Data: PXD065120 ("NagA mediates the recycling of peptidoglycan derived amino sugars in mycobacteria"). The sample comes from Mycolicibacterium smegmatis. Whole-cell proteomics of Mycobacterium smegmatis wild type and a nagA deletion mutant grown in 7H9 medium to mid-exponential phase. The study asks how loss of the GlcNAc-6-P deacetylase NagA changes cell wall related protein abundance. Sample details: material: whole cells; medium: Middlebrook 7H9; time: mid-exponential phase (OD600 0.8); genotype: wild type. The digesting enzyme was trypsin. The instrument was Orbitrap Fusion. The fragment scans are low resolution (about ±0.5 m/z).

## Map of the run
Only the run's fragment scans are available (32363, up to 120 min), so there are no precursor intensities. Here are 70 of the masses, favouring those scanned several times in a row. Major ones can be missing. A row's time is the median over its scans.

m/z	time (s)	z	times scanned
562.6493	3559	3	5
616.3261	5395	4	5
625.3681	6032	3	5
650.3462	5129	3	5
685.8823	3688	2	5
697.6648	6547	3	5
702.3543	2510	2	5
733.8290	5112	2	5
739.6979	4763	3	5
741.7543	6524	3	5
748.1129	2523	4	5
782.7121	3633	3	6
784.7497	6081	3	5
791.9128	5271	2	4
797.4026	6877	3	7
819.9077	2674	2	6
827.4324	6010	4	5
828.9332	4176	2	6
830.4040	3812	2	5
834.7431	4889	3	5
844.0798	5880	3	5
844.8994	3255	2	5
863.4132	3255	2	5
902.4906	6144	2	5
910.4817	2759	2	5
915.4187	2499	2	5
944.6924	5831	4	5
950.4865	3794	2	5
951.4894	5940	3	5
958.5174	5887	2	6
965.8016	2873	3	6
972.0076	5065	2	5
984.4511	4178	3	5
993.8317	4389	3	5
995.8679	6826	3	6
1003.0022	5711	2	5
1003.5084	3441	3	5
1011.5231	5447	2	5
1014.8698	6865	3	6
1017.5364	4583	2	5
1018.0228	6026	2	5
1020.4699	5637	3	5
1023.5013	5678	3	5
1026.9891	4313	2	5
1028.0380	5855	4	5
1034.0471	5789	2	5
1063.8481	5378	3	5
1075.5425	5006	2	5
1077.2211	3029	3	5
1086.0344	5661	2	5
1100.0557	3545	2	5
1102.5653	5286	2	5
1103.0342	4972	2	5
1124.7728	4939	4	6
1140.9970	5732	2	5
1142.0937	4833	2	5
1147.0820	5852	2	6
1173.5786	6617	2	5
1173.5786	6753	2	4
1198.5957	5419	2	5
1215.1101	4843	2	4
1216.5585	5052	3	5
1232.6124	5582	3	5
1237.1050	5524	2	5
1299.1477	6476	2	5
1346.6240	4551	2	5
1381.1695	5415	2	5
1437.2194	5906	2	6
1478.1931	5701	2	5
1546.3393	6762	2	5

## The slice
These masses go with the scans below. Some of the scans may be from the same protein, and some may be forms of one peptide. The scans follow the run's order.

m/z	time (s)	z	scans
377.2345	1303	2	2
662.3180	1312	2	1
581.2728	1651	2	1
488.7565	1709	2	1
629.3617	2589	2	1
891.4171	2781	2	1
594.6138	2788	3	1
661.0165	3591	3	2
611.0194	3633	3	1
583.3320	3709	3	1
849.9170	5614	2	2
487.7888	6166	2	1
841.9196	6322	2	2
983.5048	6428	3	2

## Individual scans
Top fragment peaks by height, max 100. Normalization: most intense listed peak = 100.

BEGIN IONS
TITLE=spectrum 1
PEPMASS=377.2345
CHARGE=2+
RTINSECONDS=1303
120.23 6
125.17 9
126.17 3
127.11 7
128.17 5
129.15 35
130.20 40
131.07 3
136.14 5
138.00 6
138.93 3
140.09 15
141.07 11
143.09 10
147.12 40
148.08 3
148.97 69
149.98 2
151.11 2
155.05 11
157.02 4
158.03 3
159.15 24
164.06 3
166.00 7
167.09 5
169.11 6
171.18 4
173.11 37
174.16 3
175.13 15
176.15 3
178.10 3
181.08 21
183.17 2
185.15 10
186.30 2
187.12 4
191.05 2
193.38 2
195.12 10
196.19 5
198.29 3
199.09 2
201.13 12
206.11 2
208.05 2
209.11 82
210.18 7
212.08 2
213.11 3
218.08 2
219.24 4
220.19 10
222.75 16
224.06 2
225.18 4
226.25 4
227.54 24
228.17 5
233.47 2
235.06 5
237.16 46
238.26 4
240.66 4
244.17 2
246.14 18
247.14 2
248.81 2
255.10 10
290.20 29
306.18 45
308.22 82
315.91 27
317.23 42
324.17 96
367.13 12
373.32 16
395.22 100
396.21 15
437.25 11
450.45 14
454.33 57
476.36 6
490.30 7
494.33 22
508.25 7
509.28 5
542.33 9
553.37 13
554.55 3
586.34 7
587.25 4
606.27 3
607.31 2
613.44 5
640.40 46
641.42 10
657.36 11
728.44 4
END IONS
Interpreted peaks: [(129.15, "y1-H2O"), (147.12, "y1"), (173.11, "a2"), (183.17, "b2-H2O"), (201.13, "b2"), (246.14, "y2"), (317.23, "y3"), (437.25, "b4"), (454.33, "y4"), (490.30, "b5-H2O"), (508.25, "b5"), (553.37, "y5"), (554.55, "y5 M+1"), (640.40, "y6"), (641.42, "y6 M+1")]
Assignment: LSVHAVK, 0.99

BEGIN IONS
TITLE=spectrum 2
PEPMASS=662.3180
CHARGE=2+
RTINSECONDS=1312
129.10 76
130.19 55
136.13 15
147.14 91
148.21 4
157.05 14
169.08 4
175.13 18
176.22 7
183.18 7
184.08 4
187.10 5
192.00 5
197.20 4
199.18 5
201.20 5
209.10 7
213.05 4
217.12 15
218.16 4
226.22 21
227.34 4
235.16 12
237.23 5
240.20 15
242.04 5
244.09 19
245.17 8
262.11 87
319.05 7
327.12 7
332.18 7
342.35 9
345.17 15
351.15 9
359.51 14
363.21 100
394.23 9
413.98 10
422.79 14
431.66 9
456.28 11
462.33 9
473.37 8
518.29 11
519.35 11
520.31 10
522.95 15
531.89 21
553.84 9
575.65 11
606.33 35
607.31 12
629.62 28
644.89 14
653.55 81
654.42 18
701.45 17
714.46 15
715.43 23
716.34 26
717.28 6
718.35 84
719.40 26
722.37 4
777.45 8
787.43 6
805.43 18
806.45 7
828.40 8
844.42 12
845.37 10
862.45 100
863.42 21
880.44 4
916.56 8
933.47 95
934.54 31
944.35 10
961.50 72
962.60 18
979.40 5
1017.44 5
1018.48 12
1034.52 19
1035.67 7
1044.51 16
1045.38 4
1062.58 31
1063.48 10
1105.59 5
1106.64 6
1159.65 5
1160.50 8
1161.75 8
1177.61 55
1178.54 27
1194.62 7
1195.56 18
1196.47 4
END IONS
Interpreted peaks: [(129.10, "a1"), (147.14, "y1"), (197.20, "b2-NH3"), (262.11, "y2"), (342.35, "b3"), (345.17, "y3-H2O"), (363.21, "y3"), (456.28, "b4"), (462.33, "y4"), (519.35, "y5"), (531.89, "b10^2+"), (606.33, "y6"), (607.31, "y6 M+1"), (653.55, "precursor-H2O^2+"), (718.35, "b6"), (719.40, "b6 M+1"), (777.45, "a7"), (787.43, "b7-H2O"), (805.43, "b7"), (806.45, "b7 M+1"), (844.42, "b8-H2O"), (862.45, "b8"), (863.42, "b8 M+1"), (944.35, "b9-NH3"), (961.50, "b9"), (962.60, "b9 M+1"), (1034.52, "a10"), (1044.51, "b10-H2O"), (1045.38, "b10-H2O M+1"), (1062.58, "b10"), (1063.48, "b10 M+1"), (1159.65, "b11-H2O"), (1160.50, "b11-NH3"), (1177.61, "b11"), (1178.54, "b11 M+1")]
Assignment: RGQNFDSGVTDK, 0.99

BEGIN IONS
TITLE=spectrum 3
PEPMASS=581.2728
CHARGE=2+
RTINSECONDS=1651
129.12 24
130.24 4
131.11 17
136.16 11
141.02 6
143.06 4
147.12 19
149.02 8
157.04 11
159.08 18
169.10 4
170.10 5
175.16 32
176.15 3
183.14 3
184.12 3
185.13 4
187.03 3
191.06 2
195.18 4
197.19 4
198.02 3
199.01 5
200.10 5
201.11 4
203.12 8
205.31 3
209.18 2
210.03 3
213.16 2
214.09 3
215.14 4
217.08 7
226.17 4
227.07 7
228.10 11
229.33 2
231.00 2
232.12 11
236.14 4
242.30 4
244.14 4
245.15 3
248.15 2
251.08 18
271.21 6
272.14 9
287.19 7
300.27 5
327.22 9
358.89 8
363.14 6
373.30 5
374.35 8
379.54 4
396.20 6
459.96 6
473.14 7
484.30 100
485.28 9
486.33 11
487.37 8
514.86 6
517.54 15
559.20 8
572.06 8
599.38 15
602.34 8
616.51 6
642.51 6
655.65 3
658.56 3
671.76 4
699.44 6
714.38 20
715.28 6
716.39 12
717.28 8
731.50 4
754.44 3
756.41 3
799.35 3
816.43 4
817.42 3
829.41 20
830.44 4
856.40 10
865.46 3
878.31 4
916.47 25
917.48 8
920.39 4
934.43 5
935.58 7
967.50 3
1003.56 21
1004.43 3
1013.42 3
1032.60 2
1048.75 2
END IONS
Interpreted peaks: [(131.11, "a2"), (141.02, "b2-H2O"), (157.04, "y1-H2O"), (159.08, "b2"), (175.16, "y1"), (228.10, "b3-H2O"), (271.21, "y2-NH3"), (484.30, "y4"), (485.28, "y4 M+1"), (599.38, "y5"), (714.38, "y6"), (715.28, "y6 M+1"), (829.41, "y7"), (830.44, "y7 M+1"), (856.40, "b9-H2O"), (916.47, "y8"), (917.48, "y8 M+1"), (1003.56, "y9"), (1004.43, "y9 M+1")]
Assignment: ASSSDDDPVLR, 0.99

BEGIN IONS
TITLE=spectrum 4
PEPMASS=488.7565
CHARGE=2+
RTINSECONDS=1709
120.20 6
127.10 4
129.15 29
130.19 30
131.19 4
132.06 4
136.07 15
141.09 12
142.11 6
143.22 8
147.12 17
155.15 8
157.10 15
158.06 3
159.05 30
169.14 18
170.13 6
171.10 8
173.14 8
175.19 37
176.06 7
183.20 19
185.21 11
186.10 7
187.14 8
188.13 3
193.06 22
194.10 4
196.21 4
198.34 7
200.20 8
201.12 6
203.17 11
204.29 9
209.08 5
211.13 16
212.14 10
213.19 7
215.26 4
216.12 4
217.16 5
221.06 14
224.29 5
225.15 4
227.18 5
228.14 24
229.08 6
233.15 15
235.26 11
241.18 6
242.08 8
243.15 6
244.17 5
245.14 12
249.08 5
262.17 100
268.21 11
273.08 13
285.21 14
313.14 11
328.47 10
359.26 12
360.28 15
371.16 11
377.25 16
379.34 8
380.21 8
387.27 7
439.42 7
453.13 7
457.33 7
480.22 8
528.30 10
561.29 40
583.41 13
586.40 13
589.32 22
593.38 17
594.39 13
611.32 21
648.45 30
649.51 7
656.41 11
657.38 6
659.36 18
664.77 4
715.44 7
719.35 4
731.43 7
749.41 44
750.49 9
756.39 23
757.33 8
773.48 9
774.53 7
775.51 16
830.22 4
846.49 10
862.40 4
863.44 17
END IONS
Interpreted peaks: [(157.10, "y1-H2O"), (175.19, "y1"), (200.20, "a2"), (211.13, "b2-NH3"), (228.14, "b2"), (245.14, "y2-NH3"), (262.17, "y2"), (377.25, "y3"), (561.29, "y5"), (648.45, "y6"), (649.51, "y6 M+1"), (715.44, "b7"), (731.43, "y7-H2O"), (749.41, "y7"), (750.49, "y7 M+1"), (863.44, "y8")]
Assignment: LNTSALDSR, 0.99

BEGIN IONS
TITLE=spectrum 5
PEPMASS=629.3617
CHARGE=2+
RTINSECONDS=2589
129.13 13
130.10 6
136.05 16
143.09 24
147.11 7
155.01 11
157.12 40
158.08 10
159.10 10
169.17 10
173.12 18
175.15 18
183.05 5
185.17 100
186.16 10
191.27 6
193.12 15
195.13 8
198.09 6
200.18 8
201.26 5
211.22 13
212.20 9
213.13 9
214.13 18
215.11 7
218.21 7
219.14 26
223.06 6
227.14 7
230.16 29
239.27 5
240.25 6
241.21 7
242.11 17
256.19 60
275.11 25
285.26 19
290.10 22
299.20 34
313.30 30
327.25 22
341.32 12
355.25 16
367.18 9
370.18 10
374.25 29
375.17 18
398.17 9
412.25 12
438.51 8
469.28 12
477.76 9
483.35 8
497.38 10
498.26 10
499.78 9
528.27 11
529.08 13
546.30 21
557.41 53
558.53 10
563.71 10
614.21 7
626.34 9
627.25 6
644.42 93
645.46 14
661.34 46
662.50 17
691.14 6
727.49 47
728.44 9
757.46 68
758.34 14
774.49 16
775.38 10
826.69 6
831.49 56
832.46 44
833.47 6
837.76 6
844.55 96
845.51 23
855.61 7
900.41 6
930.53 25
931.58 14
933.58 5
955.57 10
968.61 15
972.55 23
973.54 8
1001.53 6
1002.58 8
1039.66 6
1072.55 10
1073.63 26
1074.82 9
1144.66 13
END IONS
Interpreted peaks: [(157.12, "a2 or y1-H2O"), (175.15, "y1"), (185.17, "b2"), (483.35, "b5-H2O"), (557.41, "y5"), (558.53, "y5 M+1"), (644.42, "y6"), (645.46, "y6 M+1"), (757.46, "y7"), (758.34, "y7 M+1"), (844.55, "y8"), (845.51, "y8 M+1"), (955.57, "y9-NH3"), (972.55, "y9"), (973.54, "y9 M+1"), (1073.63, "y10"), (1074.82, "y10 M+1"), (1144.66, "y11")]
Assignment: LATQSISPATLR, 0.99

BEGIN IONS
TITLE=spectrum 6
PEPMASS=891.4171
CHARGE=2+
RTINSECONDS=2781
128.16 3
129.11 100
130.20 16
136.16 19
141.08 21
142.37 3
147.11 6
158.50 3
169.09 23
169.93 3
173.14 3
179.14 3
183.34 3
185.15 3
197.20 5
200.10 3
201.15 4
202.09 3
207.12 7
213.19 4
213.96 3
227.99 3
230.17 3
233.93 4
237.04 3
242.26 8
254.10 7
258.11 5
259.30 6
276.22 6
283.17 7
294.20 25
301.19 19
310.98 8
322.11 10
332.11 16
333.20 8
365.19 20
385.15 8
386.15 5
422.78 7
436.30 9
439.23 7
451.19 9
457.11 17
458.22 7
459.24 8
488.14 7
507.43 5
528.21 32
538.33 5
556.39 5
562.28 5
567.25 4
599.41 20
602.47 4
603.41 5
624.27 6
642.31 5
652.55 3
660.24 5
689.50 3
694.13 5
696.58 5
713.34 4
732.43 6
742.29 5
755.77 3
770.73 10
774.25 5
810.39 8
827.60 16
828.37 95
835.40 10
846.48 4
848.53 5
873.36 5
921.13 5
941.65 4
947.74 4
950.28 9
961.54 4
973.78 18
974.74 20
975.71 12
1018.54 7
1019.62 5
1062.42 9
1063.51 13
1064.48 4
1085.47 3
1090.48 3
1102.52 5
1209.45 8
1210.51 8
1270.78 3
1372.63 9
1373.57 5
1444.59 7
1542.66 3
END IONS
Interpreted peaks: [(129.11, "y1-H2O"), (136.16, "immonium Y"), (147.11, "y1"), (242.26, "b2"), (258.11, "y2-H2O"), (276.22, "y2"), (322.11, "b3-NH3"), (439.23, "y3"), (556.39, "b5-NH3"), (602.47, "y4"), (770.73, "y12^2+"), (828.37, "y6-H2O"), (846.48, "y6"), (1062.42, "y8"), (1209.45, "y9"), (1210.51, "y9 M+1"), (1372.63, "y10"), (1373.57, "y10 M+1")]
Assignment: IKPAYFTDDEYYEK, 0.99

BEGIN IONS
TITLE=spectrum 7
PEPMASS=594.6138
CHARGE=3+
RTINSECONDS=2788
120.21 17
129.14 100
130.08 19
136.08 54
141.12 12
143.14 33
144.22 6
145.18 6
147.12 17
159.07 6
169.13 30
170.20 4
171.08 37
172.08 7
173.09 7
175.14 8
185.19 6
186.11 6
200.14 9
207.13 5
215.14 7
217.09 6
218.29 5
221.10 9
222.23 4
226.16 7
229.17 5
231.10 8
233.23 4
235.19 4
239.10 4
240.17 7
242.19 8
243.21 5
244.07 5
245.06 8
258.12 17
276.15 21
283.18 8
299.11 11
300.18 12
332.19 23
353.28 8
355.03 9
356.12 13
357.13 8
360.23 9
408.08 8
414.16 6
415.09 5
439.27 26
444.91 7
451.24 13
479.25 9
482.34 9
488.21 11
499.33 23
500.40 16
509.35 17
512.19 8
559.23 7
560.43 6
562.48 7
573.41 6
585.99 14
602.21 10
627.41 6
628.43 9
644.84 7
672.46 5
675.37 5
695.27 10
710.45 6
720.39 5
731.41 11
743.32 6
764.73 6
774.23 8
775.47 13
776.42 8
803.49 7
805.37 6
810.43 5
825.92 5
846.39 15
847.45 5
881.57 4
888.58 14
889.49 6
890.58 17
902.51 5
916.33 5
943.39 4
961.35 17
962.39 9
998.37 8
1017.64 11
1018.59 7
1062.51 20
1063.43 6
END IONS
The same neutral mass as scan 6, in a different charge state and at about the same time. The peaks in common include that scan's b2, y1, y2, y3, y4, y6 and y8.
Interpreted peaks: [(120.21, "immonium F"), (129.14, "y1-H2O"), (136.08, "immonium Y"), (147.12, "y1"), (242.19, "b2"), (258.12, "y2-H2O"), (276.15, "y2"), (439.27, "y3"), (573.41, "b5"), (602.21, "y4"), (672.46, "b11^2+"), (720.39, "b6"), (731.41, "y5"), (803.49, "b7-H2O"), (846.39, "y6"), (847.45, "y6 M+1"), (943.39, "y7-H2O"), (961.35, "y7"), (962.39, "y7 M+1"), (1062.51, "y8"), (1063.43, "y8 M+1")]
Assignment: IKPAYFTDDEYYEK, 0.99

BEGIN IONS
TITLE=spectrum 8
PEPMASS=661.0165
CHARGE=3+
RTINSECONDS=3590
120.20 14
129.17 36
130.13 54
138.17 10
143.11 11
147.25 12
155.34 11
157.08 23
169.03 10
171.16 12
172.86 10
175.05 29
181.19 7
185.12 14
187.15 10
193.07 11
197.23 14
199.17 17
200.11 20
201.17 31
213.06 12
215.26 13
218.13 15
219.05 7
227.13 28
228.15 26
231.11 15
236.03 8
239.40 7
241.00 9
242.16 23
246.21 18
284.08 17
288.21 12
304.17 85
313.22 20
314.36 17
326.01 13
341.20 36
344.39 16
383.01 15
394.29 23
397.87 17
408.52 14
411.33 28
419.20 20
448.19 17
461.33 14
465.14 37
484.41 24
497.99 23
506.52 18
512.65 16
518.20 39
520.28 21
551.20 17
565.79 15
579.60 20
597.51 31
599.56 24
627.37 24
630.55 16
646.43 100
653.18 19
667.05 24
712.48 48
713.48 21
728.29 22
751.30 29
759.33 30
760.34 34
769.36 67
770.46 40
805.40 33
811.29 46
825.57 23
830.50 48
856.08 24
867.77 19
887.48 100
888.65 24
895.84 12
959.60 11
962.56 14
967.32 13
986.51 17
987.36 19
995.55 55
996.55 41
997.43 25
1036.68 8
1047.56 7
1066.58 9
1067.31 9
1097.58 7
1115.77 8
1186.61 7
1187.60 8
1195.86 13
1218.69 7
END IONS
Interpreted peaks: [(129.17, "a1"), (157.08, "y1-H2O"), (175.05, "y1"), (304.17, "y2"), (419.20, "y3"), (484.41, "b4"), (518.20, "y4"), (597.51, "b5"), (646.43, "y5"), (712.48, "b6"), (713.48, "b6 M+1"), (759.33, "y6"), (769.36, "b7"), (770.46, "b7 M+1"), (830.50, "y7"), (887.48, "y8"), (888.65, "y8 M+1"), (986.51, "y9"), (995.55, "b9"), (996.55, "b9 M+1"), (1097.58, "y10-H2O"), (1115.77, "y10")]
Assignment: RVVELDGPEVGALQVDER, 0.99

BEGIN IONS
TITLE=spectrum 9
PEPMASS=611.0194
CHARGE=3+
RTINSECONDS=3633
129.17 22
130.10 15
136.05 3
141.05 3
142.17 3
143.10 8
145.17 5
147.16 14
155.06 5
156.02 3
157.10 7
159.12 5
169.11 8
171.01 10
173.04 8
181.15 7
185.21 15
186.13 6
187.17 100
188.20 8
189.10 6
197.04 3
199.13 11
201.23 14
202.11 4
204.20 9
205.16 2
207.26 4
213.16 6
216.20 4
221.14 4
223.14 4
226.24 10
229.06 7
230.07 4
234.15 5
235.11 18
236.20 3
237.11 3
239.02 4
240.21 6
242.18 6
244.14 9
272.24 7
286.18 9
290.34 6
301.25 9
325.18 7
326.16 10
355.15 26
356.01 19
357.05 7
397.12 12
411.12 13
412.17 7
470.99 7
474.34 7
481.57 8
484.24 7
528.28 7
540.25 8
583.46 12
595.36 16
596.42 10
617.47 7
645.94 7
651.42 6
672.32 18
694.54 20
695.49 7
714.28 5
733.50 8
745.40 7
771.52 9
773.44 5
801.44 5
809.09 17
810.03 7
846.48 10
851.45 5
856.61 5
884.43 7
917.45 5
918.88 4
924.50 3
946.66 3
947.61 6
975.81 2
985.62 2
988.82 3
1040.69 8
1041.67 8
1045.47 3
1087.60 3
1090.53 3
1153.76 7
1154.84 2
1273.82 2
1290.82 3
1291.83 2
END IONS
Interpreted peaks: [(129.17, "y1-H2O"), (147.16, "y1"), (187.17, "a2"), (204.20, "y2"), (244.14, "a3"), (272.24, "b3"), (286.18, "y3-NH3"), (325.18, "b4-H2O"), (474.34, "b10^2+"), (528.28, "y6"), (645.94, "y14^2+"), (672.32, "y8"), (694.54, "y15^2+"), (771.52, "y9"), (773.44, "b8-H2O"), (809.09, "y18^2+"), (884.43, "y10"), (947.61, "b10"), (1040.69, "y12"), (1153.76, "y13"), (1154.84, "y13 M+1"), (1290.82, "y14"), (1291.83, "y14 M+1")]
Assignment: TLGATPHLGVLVSGPAGVGK, 0.99

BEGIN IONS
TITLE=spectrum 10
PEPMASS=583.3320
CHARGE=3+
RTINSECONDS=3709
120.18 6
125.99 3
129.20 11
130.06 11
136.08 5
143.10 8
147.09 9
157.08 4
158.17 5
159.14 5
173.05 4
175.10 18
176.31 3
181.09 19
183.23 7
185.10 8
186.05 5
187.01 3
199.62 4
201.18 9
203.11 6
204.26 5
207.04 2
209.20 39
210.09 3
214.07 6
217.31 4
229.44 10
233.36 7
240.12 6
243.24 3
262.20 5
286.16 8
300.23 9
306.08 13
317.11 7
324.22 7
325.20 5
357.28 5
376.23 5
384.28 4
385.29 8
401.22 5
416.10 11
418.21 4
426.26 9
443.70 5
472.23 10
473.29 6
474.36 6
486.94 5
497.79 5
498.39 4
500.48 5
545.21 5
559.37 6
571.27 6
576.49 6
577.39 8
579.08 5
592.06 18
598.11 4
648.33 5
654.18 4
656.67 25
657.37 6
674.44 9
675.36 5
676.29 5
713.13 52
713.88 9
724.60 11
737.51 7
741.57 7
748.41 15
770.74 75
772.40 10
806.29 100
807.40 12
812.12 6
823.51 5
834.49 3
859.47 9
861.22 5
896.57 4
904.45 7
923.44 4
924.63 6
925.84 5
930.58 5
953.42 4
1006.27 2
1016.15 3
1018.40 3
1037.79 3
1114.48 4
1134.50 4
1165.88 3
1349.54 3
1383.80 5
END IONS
Interpreted peaks: [(175.10, "y1"), (181.09, "a2"), (209.20, "b2"), (262.20, "y2"), (306.08, "b3-H2O"), (324.22, "b3"), (357.28, "y3-H2O"), (426.26, "b12^3+"), (472.23, "y4"), (592.06, "y11^2+"), (656.67, "y12^2+"), (676.29, "b7-H2O"), (713.13, "y13^2+"), (741.57, "y6"), (770.74, "y14^2+"), (806.29, "y15^2+"), (823.51, "y7-NH3")]
Assignment: HADLEGALTVIRPLSR, 0.99

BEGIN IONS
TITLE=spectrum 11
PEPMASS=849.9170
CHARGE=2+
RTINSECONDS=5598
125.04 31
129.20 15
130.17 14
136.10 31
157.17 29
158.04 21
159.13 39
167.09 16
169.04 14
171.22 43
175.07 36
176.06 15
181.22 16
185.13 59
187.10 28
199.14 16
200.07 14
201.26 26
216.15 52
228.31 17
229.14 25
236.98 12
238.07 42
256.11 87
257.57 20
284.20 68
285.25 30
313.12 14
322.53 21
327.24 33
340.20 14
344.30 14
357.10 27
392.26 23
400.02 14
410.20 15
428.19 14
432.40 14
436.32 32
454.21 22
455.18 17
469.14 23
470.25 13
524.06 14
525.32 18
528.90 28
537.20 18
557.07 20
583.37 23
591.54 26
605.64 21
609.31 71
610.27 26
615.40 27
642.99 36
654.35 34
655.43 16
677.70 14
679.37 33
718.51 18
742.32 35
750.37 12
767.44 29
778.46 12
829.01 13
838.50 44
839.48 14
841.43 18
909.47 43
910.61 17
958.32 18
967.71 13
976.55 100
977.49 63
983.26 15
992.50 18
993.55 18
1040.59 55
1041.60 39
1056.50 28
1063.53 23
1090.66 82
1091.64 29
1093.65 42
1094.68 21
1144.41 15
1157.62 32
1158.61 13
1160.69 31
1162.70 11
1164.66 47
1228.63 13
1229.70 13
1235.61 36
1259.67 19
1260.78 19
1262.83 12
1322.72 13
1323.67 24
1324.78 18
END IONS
Interpreted peaks: [(175.07, "y1"), (199.14, "b2-NH3"), (216.15, "b2"), (313.12, "b3"), (454.21, "b5-NH3"), (469.14, "y3"), (525.32, "b6-NH3"), (528.90, "y9^2+"), (583.37, "y4"), (654.35, "y5"), (655.43, "y5 M+1"), (742.32, "y14^2+"), (750.37, "y6-NH3"), (767.44, "y6"), (838.50, "y7"), (839.48, "y7 M+1"), (909.47, "y8"), (910.61, "y8 M+1"), (1056.50, "y9"), (1157.62, "y10"), (1158.61, "y10 M+1"), (1228.63, "y11")]
Assignment: TNPSAATM[Oxidation]AALANFFR, 0.99

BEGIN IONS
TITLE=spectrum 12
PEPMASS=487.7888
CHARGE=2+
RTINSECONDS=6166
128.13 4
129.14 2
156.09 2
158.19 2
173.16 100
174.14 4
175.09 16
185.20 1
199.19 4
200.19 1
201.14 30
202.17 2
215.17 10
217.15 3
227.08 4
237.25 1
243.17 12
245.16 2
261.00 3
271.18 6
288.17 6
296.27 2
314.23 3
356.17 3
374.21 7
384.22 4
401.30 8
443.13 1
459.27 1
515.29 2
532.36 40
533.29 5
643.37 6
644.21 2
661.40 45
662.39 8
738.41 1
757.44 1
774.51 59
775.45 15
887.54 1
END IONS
Interpreted peaks: [(158.19, "y1-NH3"), (173.16, "a2"), (175.09, "y1"), (201.14, "b2"), (271.18, "y2-NH3"), (288.17, "y2"), (314.23, "b3"), (384.22, "y3-NH3"), (401.30, "y3"), (532.36, "y4"), (533.29, "y4 M+1"), (643.37, "y5-H2O"), (644.21, "y5-H2O M+1"), (661.40, "y5"), (662.39, "y5 M+1"), (774.51, "y6"), (775.45, "y6 M+1")]
Assignment: SLLEMLLR, 0.99

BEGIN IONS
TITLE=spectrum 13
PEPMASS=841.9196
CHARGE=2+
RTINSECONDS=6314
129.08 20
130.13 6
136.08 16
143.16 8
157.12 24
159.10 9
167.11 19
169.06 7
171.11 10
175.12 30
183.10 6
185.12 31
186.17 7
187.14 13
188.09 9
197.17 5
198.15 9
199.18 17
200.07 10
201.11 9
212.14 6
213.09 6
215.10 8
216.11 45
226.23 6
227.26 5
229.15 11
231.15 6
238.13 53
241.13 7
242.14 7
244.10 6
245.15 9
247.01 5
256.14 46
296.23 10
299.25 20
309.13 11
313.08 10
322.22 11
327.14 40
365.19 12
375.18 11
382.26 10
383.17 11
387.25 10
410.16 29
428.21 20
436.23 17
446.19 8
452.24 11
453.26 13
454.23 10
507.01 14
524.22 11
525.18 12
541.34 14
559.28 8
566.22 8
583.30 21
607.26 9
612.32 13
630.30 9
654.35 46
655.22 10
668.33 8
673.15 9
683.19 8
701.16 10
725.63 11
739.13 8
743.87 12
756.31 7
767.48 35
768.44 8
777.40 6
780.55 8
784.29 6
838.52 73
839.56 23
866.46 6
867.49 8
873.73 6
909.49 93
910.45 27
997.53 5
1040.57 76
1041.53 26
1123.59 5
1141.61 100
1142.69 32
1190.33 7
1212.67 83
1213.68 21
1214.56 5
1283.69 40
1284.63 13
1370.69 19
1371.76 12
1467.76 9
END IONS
Compared with scan 11, the neutral mass is about 15.99 Da lighter. Recurring here: scan 11's b2, b3, y1, y4, y5, y6, y7 and y8. Shifted by that mass: that scan's y9 to 1040.57, y10 to 1141.61, y11 to 1212.67.
Interpreted peaks: [(157.12, "y1-H2O"), (175.12, "y1"), (198.15, "b2-H2O"), (199.18, "b2-NH3"), (216.11, "b2"), (296.23, "b3-NH3"), (313.08, "b3"), (322.22, "y2"), (382.26, "b4-H2O"), (383.17, "b4-NH3"), (452.24, "y3-NH3"), (453.26, "b5-H2O"), (524.22, "b6-H2O"), (525.18, "b6-NH3"), (566.22, "y4-NH3"), (583.30, "y4"), (654.35, "y5"), (655.22, "y5 M+1"), (756.31, "b8-H2O"), (767.48, "y6"), (768.44, "y6 M+1"), (838.52, "y7"), (839.56, "y7 M+1"), (909.49, "y8"), (910.45, "y8 M+1"), (1040.57, "y9"), (1041.53, "y9 M+1"), (1123.59, "y10-H2O"), (1141.61, "y10"), (1142.69, "y10 M+1"), (1212.67, "y11"), (1213.68, "y11 M+1"), (1214.56, "b13"), (1283.69, "y12"), (1284.63, "y12 M+1"), (1370.69, "y13"), (1371.76, "y13 M+1"), (1467.76, "y14")]
Assignment: TNPSAATMAALANFFR, 0.99

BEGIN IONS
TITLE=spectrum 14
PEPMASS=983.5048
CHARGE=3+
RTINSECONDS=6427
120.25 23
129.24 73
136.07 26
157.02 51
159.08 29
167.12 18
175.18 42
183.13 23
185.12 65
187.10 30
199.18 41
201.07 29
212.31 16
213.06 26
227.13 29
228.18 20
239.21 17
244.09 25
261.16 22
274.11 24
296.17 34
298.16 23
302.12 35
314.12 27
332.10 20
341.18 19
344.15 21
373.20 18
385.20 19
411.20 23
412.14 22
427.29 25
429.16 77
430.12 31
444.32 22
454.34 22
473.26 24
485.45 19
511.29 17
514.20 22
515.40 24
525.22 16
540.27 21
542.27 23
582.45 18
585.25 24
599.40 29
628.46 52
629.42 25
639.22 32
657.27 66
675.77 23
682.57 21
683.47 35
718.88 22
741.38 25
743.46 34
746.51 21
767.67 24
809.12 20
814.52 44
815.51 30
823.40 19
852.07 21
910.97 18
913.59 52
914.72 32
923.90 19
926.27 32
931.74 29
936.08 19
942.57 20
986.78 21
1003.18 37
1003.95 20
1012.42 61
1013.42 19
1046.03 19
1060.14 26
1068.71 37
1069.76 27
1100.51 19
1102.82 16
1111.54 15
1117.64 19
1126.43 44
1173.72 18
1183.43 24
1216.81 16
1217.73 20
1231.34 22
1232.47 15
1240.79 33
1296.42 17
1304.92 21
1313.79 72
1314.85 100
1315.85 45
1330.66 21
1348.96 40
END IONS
Interpreted peaks: [(120.25, "immonium F"), (129.24, "a2"), (157.02, "b2 or y1-H2O"), (175.18, "y1"), (274.11, "y2"), (341.18, "b4"), (373.20, "y3"), (427.29, "y4-NH3"), (444.32, "y4"), (515.40, "y5"), (585.25, "b6"), (628.46, "y6"), (629.42, "y6 M+1"), (743.46, "y7"), (814.52, "y8"), (815.51, "y8 M+1"), (913.59, "y9"), (914.72, "y9 M+1"), (926.27, "y18^2+"), (1012.42, "y20^2+"), (1068.71, "y21^2+"), (1126.43, "y22^2+"), (1216.81, "y12"), (1217.73, "b24^2+"), (1304.92, "y25^2+"), (1313.79, "y13")]
Assignment: GVPSEDLDLGDIADHTPGFVVADLAAVVR, 0.99

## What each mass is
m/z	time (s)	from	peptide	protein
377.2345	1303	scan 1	LSVHAVK	Cell division control protein Cdc48 (A0QQS4)
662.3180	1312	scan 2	RGQNFDSGVTDK	Cell division control protein Cdc48 (A0QQS4)
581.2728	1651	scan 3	ASSSDDDPVLR	Cell division control protein Cdc48 (A0QQS4)
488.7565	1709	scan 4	LNTSALDSR	Cell division control protein Cdc48 (A0QQS4)
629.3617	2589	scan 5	LATQSISPATLR	Cell division control protein Cdc48 (A0QQS4)
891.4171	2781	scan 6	IKPAYFTDDEYYEK	Nucleoid-associated protein EspR (A0R656)
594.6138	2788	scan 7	IKPAYFTDDEYYEK	Nucleoid-associated protein EspR (A0R656)
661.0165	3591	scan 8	RVVELDGPEVGALQVDER	Cell division control protein Cdc48 (A0QQS4)
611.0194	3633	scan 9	TLGATPHLGVLVSGPAGVGK	Cell division control protein Cdc48 (A0QQS4)
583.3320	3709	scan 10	HADLEGALTVIRPLSR	Cell division control protein Cdc48 (A0QQS4)
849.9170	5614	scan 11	TNPSAATM[Oxidation]AALANFFR	Nucleoid-associated protein EspR (A0R656)
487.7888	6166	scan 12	SLLEMLLR	Cell division control protein Cdc48 (A0QQS4)
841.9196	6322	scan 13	TNPSAATMAALANFFR	Nucleoid-associated protein EspR (A0R656)
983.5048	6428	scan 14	GVPSEDLDLGDIADHTPGFVVADLAAVVR	Cell division control protein Cdc48 (A0QQS4)

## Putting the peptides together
- Scans 1, 2, 3, 4, 5, 8, 9, 10, 12 and 14: 10 peptides of Cell division control protein Cdc48 (MSMEG_0858, A0QQS4). These scans cover residues 28-36, 120-131, 257-276, 288-305, 399-435, 445-471, 545-551 and 594-605 of its 745 residues.
- Scans 6, 7, 11 and 13: 2 peptides of Nucleoid-associated protein EspR (MSMEG_6431, A0R656). These scans cover residues 62-91 of its 142 residues.